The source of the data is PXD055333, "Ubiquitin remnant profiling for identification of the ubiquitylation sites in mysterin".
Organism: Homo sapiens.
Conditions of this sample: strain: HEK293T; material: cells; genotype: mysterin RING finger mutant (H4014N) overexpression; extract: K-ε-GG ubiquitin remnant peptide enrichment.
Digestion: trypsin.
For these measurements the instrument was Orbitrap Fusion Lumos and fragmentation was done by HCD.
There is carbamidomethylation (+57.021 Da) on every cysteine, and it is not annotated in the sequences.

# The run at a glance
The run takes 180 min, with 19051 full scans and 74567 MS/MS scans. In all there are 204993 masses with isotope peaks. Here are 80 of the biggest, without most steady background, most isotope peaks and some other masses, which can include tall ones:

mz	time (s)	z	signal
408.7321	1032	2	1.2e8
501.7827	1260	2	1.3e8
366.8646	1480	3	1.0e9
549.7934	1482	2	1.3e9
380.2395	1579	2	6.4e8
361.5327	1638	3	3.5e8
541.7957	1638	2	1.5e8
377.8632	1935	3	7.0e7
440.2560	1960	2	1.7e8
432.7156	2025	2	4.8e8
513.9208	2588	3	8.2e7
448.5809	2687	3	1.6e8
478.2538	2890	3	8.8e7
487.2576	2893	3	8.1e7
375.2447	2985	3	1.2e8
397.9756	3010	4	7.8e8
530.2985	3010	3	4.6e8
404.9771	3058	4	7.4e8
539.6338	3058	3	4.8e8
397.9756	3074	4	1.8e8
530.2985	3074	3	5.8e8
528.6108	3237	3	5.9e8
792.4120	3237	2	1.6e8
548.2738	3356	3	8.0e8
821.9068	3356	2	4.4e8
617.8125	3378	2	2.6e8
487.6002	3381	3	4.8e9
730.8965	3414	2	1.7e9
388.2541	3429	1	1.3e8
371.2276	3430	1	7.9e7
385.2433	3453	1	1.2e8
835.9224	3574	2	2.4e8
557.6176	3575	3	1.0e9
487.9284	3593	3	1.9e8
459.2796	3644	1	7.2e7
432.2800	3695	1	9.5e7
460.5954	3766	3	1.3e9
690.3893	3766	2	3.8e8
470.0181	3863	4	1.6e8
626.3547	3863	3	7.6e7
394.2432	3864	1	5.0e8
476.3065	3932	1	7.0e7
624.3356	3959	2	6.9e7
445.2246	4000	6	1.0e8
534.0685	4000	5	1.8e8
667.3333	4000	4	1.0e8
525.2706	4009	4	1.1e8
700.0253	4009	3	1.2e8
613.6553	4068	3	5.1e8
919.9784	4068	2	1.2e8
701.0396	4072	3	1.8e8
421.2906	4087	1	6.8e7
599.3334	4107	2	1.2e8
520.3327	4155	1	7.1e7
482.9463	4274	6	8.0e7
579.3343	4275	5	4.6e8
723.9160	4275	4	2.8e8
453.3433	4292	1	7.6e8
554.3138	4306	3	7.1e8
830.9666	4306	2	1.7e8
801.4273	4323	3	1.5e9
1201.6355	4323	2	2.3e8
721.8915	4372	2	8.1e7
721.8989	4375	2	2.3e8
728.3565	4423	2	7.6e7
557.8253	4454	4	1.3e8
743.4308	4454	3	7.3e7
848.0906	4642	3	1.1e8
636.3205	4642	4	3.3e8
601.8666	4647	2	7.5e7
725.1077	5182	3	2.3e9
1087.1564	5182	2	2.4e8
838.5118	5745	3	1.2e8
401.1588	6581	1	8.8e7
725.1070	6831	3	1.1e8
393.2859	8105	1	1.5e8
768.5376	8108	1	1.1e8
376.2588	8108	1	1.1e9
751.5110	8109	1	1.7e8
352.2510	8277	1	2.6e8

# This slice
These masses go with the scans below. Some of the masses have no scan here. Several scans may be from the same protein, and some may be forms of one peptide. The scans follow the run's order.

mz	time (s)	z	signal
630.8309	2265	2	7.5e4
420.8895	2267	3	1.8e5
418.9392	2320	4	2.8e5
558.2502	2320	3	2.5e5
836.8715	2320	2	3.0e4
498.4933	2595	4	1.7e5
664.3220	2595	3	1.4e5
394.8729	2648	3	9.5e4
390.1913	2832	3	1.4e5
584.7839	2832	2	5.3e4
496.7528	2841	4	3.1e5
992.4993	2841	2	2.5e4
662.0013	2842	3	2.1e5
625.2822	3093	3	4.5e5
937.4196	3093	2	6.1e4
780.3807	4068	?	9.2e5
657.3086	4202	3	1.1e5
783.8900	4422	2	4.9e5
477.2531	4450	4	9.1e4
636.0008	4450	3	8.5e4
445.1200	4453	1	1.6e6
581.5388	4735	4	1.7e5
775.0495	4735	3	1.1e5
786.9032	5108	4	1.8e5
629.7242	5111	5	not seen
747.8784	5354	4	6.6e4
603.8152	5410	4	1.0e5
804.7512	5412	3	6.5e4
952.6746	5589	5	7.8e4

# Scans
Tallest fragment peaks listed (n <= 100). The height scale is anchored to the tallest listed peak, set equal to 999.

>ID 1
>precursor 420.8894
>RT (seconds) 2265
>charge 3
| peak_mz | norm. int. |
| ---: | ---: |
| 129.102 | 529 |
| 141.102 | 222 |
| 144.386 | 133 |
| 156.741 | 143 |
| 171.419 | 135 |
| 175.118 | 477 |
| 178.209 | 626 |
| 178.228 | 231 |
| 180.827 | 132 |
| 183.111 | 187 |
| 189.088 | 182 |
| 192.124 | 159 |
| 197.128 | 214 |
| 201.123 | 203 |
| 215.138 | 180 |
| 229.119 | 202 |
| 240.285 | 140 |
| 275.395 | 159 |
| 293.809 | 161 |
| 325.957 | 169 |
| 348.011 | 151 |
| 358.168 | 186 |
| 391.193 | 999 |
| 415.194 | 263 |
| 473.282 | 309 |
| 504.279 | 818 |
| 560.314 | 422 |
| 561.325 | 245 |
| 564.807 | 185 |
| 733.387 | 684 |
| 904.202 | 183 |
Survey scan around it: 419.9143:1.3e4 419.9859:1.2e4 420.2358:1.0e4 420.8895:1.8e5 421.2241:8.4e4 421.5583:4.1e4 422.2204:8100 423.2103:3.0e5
Shortlist:
1. LDGK(gg)TQISER	0.90
Peak annotations:
y1 175.118
y3 391.193
y4 504.279
y6 733.387
b2 229.119
a2 201.123
internal DGK(gg) 415.194

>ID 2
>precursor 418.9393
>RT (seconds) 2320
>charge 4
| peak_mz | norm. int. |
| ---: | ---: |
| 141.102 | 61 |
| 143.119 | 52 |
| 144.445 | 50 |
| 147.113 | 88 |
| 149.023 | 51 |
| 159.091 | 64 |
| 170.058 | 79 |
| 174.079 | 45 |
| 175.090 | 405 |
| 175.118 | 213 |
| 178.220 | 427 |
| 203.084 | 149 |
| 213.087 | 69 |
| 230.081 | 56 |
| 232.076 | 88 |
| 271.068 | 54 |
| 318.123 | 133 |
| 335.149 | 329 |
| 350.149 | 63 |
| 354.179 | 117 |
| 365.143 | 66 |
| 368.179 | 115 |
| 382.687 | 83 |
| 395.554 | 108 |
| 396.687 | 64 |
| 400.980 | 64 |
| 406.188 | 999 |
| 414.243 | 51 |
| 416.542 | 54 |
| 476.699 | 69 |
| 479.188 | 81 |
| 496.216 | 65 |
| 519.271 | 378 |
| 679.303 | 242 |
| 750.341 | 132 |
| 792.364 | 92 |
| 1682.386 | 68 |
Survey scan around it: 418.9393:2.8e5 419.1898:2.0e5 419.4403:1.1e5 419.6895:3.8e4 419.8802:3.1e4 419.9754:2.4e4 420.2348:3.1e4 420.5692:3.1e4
Shortlist:
1. MAPDHEK(gg)ACIACR	0.99
Peak annotations:
y1 175.118
y2 335.149
y3 406.188
y4 519.271
y5 679.303
y6 750.341
b2 203.084
y2-NH3 318.123
a2 175.090
internal PD 213.087
internal AC 232.076
internal PDHE 479.188
internal PDHEK(gg)A 792.364

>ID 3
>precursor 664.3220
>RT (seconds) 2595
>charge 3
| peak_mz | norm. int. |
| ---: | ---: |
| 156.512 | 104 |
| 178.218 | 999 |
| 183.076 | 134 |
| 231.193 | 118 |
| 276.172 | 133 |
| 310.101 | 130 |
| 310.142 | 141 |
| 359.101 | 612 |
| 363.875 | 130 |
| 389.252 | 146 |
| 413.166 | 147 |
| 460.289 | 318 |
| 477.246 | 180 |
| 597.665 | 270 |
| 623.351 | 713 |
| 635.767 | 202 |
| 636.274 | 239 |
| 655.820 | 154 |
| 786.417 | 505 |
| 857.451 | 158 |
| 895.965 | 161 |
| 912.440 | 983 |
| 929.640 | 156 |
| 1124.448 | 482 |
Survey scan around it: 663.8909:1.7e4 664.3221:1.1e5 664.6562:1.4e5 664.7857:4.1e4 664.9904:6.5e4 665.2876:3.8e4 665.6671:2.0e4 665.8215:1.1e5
Shortlist:
1. EAETFKEQGNAYYAK(gg)K	0.85
Peak annotations:
y2 389.252
y3 460.289
y4 623.351
y5 786.417
y6 857.451
b2-H2O 183.076
b4-H2O 413.166
internal YAK(gg) 477.246

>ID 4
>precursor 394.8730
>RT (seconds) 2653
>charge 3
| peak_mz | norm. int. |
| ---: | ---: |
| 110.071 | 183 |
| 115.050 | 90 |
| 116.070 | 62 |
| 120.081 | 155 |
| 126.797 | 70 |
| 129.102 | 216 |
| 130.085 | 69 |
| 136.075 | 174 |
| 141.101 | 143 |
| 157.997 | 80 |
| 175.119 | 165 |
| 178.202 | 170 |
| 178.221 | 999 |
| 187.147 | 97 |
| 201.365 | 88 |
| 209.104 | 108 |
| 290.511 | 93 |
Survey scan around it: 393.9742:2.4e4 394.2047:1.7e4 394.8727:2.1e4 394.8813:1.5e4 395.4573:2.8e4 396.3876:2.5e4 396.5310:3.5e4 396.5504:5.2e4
Shortlist: unassigned

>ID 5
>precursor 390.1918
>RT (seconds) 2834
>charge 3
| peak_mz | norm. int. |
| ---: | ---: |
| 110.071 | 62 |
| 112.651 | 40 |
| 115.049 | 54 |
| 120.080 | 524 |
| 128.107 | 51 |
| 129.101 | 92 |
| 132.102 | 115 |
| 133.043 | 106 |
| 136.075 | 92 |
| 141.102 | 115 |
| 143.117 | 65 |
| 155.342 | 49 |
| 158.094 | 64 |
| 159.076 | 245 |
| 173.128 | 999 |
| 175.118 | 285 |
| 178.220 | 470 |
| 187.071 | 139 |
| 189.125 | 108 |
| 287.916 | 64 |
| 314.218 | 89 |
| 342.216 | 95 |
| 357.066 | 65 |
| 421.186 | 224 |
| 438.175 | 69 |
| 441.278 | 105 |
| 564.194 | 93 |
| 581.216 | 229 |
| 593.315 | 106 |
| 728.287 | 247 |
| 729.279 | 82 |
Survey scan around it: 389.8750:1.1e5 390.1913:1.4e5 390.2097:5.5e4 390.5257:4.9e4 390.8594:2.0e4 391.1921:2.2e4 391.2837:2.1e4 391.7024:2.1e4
Shortlist:
1. K(gg)VVFCMDR	0.99
Peak annotations:
y1 175.118
y3 421.186
y4 581.216
y5 728.287
b2 342.216
b3 441.278
y1-NH3 158.094
y4-NH3 564.194
a2 314.218
immonium F 120.080
immonium C(cam) 133.043

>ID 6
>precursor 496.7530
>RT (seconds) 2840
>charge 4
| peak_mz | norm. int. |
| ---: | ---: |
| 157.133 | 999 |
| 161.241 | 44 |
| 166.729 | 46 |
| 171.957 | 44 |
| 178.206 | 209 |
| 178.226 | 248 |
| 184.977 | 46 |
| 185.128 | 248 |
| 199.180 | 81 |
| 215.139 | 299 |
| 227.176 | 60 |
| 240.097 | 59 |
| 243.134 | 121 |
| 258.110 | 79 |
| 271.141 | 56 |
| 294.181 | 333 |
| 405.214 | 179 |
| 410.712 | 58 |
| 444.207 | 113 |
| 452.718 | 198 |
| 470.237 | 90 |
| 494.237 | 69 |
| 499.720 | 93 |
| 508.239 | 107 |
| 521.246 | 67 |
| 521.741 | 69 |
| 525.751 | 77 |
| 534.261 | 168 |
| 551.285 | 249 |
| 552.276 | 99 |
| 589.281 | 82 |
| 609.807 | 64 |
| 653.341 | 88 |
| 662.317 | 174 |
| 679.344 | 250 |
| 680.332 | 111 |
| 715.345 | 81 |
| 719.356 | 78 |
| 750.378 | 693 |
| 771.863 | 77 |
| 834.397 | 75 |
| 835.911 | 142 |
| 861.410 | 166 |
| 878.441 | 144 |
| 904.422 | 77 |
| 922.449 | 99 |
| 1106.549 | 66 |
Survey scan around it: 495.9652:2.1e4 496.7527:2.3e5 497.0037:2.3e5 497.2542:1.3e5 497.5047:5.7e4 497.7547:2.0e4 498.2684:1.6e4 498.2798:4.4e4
Shortlist:
1. ALELDHK(gg)NAQAQQEFK	0.99
Peak annotations:
y2 294.181
y4 551.285
y6 750.378
y7 878.441
y13++ 835.911
b2 185.128
b6 679.344
b9 1106.549
b11++ 653.341
y3-H2O 405.214
y4-NH3 534.261
y5-NH3 662.317
y7-NH3 861.410
a2 157.133
internal LE-CO 215.139
internal QE-H2O 240.097
internal LE 243.134
internal QE 258.110
internal AQA 271.141

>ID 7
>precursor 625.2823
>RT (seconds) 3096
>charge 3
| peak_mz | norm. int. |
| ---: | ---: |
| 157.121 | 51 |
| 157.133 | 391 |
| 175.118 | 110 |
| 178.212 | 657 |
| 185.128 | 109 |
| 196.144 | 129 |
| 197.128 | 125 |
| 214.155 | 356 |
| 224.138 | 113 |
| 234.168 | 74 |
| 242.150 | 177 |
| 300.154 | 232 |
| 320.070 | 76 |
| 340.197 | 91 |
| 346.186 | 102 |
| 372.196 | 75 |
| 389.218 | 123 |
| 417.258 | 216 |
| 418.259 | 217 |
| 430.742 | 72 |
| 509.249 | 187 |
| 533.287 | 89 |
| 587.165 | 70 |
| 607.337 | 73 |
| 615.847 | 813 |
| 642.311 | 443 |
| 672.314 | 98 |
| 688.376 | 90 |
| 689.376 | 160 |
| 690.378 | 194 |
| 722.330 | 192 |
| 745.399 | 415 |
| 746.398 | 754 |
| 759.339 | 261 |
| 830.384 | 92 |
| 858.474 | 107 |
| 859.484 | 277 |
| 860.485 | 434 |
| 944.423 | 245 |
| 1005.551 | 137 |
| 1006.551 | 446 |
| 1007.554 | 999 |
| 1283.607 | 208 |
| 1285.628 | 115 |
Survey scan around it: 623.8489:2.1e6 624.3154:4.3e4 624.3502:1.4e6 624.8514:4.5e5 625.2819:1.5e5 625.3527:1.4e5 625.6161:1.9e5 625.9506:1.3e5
Shortlist:
1. AIDMCPK(gg)NASYYGNR	0.99
Peak annotations:
y1 175.118
y3 346.186
y4 509.249
y5 672.314
y6 759.339
y7 830.384
y8 944.423
y10 1283.607
y10++ 642.311
y11++ 722.330
b2 185.128
b3 300.154
a2 157.133

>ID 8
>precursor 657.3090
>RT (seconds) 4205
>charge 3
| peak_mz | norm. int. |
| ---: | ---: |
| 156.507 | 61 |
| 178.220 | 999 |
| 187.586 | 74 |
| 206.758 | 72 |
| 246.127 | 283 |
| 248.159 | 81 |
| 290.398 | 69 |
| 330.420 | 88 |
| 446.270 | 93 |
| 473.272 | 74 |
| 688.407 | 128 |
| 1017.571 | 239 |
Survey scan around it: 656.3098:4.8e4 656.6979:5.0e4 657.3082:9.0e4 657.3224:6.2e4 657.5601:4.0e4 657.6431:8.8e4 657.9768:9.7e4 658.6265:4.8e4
Shortlist:
1. CLECGDAFSLEK(gg)SLAR	0.60
Peak annotations:
y4 446.270
y5 688.407
y8 1017.571
a2 246.127

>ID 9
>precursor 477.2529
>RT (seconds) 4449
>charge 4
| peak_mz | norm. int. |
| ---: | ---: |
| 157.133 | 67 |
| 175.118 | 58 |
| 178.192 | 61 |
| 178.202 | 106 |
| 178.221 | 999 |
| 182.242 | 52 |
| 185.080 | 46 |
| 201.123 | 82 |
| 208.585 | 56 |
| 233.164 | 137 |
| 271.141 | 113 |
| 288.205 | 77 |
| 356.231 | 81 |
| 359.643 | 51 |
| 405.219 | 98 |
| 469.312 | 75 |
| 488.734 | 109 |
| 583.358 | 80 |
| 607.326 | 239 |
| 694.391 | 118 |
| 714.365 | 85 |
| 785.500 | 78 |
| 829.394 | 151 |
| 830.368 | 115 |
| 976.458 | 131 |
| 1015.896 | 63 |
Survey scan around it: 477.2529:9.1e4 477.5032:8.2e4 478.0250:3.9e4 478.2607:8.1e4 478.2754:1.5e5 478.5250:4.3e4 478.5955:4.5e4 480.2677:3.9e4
Shortlist:
1. LK(gg)LNYAIFDEGHMLK	0.90
Peak annotations:
y6 714.365
y7 829.394
y8 976.458
y8++ 488.734
b2 356.231
b3 469.312
b4 583.358

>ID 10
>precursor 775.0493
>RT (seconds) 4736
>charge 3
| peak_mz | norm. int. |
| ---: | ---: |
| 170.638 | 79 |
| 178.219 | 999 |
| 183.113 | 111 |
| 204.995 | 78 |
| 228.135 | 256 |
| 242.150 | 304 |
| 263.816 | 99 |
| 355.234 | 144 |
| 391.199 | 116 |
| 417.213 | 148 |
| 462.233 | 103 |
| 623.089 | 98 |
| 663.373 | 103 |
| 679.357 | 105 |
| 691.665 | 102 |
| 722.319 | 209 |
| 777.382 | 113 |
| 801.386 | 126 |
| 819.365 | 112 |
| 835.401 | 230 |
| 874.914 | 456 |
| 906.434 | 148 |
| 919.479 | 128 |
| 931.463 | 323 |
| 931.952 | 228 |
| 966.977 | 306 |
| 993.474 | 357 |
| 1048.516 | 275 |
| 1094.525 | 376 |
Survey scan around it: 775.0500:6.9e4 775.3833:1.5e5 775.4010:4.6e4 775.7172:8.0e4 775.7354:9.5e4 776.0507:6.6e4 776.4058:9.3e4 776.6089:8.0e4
Shortlist:
1. LNYAIFDEGHMLK(gg)NMGSIR	0.90
Peak annotations:
y7 919.479
y11++ 679.357
y13++ 801.386
y14++ 874.914
y15++ 931.463
y16++ 966.977
y17++ 1048.516
b2 228.135
b3 391.199
b4 462.233

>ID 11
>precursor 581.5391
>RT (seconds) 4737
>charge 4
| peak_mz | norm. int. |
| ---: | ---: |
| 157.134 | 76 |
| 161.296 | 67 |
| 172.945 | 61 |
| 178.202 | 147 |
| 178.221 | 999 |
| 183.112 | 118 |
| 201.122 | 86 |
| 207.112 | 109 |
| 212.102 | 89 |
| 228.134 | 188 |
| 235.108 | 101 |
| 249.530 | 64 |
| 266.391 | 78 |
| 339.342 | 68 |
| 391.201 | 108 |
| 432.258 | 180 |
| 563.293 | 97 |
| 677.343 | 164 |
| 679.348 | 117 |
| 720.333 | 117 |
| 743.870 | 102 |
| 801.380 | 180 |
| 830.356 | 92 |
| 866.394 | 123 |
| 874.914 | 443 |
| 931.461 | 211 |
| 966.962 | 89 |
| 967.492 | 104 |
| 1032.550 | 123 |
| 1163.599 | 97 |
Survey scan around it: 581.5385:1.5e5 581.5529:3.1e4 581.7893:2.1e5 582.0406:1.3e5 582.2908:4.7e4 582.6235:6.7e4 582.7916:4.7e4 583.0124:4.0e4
Same neutral mass as scan 10, at another charge and at about the same time. The peaks in common include scan 10's b2, b3, y11++, y13++, y14++, y15++ and y16++.
Shortlist:
1. LNYAIFDEGHMLK(gg)NMGSIR	0.99
Peak annotations:
y4 432.258
y5 563.293
y6 677.343
y8 1032.550
y9 1163.599
y11++ 679.348
y12++ 743.870
y13++ 801.380
y14++ 874.914
y15++ 931.461
y16++ 966.962
b2 228.134
b3 391.201
y14-NH3++ 866.394
internal SI-H2O 183.112
internal SI 201.122
internal YA-CO 207.112
internal YA 235.108

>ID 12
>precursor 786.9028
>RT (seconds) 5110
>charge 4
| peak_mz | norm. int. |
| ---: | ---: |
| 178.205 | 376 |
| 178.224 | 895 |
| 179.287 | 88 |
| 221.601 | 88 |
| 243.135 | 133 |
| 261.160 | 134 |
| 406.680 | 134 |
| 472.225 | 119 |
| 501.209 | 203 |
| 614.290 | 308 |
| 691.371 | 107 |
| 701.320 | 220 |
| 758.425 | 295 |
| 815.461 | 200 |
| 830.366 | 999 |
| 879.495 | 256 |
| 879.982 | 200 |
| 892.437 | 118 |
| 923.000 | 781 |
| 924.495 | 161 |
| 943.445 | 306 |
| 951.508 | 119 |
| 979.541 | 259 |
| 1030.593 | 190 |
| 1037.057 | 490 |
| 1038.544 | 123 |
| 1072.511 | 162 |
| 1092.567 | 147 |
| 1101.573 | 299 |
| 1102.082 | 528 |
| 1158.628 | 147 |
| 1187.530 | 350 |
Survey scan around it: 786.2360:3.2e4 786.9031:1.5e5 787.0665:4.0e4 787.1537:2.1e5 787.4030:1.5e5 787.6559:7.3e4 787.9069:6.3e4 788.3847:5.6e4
Shortlist:
1. RNDDISELEDLSELEDLKDAK(gg)LQTLK	0.50
2. RNDDISELEDLSELEDLKDAKLQTLK(gg)	0.35
Same sequence; the site is what is uncertain.
Peak annotations for the first candidate:
y8 1030.593
y12++ 758.425
y14++ 879.495
y15++ 923.000
y16++ 979.541
y17++ 1037.057
y18++ 1101.573
b4 501.209
b5 614.290
b6 701.320
b7 830.366
b8 943.445
b8++ 472.225
b9 1072.511
b10 1187.530
y18-H2O++ 1092.567
b7-H2O++ 406.680
internal EL 243.135
y18++ iso1 1102.082

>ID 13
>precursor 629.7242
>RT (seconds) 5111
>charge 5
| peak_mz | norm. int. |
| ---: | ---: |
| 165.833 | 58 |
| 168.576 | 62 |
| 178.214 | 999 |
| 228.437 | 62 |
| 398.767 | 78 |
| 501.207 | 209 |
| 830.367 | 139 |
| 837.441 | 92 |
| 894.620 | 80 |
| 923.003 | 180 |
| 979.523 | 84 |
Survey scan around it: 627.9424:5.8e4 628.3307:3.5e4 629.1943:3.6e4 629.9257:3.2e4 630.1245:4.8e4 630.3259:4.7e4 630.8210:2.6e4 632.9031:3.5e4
Shortlist:
1. RNDDISELEDLSELEDLKDAK(gg)LQTLK	0.30
2. RNDDISELEDLSELEDLK(gg)DAKLQTLK	0.25
Same sequence; the site is what is uncertain.
Peak annotations for the first candidate:
y15++ 923.003
b4 501.207
b7 830.367

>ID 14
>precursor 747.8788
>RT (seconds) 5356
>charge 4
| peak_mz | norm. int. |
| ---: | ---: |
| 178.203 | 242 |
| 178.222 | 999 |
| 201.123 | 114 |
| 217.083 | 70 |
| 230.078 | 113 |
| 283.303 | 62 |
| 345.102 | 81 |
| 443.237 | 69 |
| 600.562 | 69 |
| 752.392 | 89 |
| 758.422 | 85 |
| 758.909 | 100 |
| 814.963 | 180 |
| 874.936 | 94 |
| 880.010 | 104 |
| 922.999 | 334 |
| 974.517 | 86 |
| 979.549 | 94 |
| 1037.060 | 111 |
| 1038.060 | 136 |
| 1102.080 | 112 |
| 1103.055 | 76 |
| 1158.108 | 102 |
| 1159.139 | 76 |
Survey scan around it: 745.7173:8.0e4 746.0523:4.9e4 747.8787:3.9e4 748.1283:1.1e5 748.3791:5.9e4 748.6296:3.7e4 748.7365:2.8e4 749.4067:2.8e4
Shortlist:
1. NDDISELEDLSELEDLKDAK(gg)LQTLK	0.45
2. NDDISELEDLSELEDLK(gg)DAKLQTLK	0.40
Same sequence; the site is what is uncertain.
Peak annotations for the first candidate:
y12++ 758.422
y13++ 814.963
y15++ 922.999
y16++ 979.549
y17++ 1037.060
y19++ 1158.108
b2 230.078
b3 345.102

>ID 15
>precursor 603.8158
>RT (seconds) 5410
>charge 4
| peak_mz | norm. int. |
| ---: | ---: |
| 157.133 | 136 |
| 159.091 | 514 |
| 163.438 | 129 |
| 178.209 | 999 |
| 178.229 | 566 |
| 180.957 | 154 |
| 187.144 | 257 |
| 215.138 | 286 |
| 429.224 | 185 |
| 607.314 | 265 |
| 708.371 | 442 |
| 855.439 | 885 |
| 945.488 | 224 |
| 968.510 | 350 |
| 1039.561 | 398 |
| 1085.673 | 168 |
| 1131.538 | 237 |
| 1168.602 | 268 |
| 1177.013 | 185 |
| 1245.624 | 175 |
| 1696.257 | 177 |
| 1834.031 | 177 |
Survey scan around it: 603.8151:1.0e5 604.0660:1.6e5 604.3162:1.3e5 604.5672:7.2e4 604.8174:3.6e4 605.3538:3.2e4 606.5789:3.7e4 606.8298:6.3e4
Shortlist:
1. ITELRPFNSWEALFTK(gg)MSK	0.90
Peak annotations:
y5 708.371
y6 855.439
y8 1039.561
y9 1168.602
b2 215.138
a2 187.144
immonium W 159.091

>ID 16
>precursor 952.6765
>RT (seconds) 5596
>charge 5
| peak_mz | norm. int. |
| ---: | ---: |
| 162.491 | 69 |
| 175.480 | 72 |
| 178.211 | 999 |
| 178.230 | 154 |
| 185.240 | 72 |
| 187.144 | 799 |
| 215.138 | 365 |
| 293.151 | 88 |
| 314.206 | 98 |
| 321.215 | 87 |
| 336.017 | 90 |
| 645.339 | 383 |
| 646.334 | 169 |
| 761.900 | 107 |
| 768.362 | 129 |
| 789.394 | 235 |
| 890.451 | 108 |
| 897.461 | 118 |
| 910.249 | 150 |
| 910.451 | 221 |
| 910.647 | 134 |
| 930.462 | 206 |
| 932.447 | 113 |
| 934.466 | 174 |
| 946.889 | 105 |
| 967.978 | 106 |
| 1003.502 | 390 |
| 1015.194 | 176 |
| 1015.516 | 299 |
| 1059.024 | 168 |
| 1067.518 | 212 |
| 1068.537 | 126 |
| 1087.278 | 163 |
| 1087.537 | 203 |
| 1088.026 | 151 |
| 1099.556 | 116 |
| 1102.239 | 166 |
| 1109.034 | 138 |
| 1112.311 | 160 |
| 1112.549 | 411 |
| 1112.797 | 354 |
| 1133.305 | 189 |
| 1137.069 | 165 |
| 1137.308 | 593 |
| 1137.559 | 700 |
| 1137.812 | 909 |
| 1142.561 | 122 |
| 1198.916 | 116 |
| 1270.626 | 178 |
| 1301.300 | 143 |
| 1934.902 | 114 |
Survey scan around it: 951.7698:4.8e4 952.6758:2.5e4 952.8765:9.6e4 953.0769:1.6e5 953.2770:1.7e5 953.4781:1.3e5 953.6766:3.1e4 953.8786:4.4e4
Shortlist:
1. TIVTNEYMK(gg)DDFFIKIETWHKPDLGTLENVHGLDPNTWK	0.40
2. TIVTNEYMKDDFFIK(gg)IETWHKPDLGTLENVHGLDPNTWK	0.10
3. TIVTNEYMKDDFFIKIETWHK(gg)PDLGTLENVHGLDPNTWK	0.10
Same sequence; the site is what is uncertain.
Peak annotations for the first candidate:
y5 645.339
y8 930.462
y9 1067.518
y16++ 897.461
y18++ 1003.502
b2 215.138
b3 314.206
y19-NH3++ 1059.024
y22-H2O++ 1270.626
a2 187.144

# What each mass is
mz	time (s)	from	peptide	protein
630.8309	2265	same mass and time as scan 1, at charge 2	LDGK(gg)TQISER	SMARCAD1
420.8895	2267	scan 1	LDGK(gg)TQISER	SMARCAD1
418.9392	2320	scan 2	MAPDHEK(gg)ACIACR	DNAJC7
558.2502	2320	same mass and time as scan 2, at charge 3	MAPDHEK(gg)ACIACR	DNAJC7
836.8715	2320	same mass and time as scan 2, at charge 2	MAPDHEK(gg)ACIACR	DNAJC7
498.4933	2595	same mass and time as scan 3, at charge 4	EAETFKEQGNAYYAK(gg)K	DNAJC7
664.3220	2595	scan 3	EAETFKEQGNAYYAK(gg)K	DNAJC7
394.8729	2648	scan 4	unassigned	-
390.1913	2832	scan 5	K(gg)VVFCMDR	DNAJC7
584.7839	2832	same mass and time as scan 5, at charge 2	K(gg)VVFCMDR	DNAJC7
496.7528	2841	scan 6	ALELDHK(gg)NAQAQQEFK	DNAJC7
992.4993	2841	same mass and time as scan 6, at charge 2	ALELDHK(gg)NAQAQQEFK	DNAJC7
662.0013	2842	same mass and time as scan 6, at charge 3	ALELDHK(gg)NAQAQQEFK	DNAJC7
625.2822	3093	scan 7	AIDMCPK(gg)NASYYGNR	DNAJC7
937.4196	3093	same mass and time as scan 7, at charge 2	AIDMCPK(gg)NASYYGNR	DNAJC7
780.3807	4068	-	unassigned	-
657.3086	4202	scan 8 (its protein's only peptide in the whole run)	CLECGDAFSLEK(gg)SLAR (uncertain)	ZNF687, if the peptide is right (rests on one peptide)
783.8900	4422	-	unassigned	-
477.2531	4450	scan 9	LK(gg)LNYAIFDEGHMLK	SMARCAD1
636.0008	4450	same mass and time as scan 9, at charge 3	LK(gg)LNYAIFDEGHMLK	SMARCAD1
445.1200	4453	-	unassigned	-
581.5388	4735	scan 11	LNYAIFDEGHMLK(gg)NMGSIR	SMARCAD1
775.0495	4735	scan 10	LNYAIFDEGHMLK(gg)NMGSIR	SMARCAD1
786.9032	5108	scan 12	RNDDISELEDLSELEDLKDAK(gg)LQTLK (site uncertain)	SMARCAD1
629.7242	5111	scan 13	RNDDISELEDLSELEDLKDAK(gg)LQTLK (only a guess)	SMARCAD1, if the peptide is right
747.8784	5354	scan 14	NDDISELEDLSELEDLKDAK(gg)LQTLK (site uncertain)	SMARCAD1
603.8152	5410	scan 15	ITELRPFNSWEALFTK(gg)MSK	SMARCAD1
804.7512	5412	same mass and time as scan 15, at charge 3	ITELRPFNSWEALFTK(gg)MSK	SMARCAD1
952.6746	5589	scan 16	TIVTNEYMK(gg)DDFFIKIETWHKPDLGTLENVHGLDPNTWK (only a guess)	PITPNB, if the peptide is right

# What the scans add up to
- Scans 1, 9, 10, 11, 12, 14 and 15: 6 peptides of SWI/SNF-related matrix-associated actin-dependent regulator of chromatin subfamily A containing DEAD/H box 1 (SMARCAD1, Q9H4L7). These scans cover residues 141-166, 415-433, 620-640 and 900-909 of its 1026 residues. Scan 13 may belong here too.
- Scans 2, 3, 5, 6 and 7: 5 peptides of DnaJ homolog subfamily C member 7 (DNAJC7, Q99615). These scans cover residues 27-42, 54-68, 122-137, 160-167 and 239-251 of its 494 residues.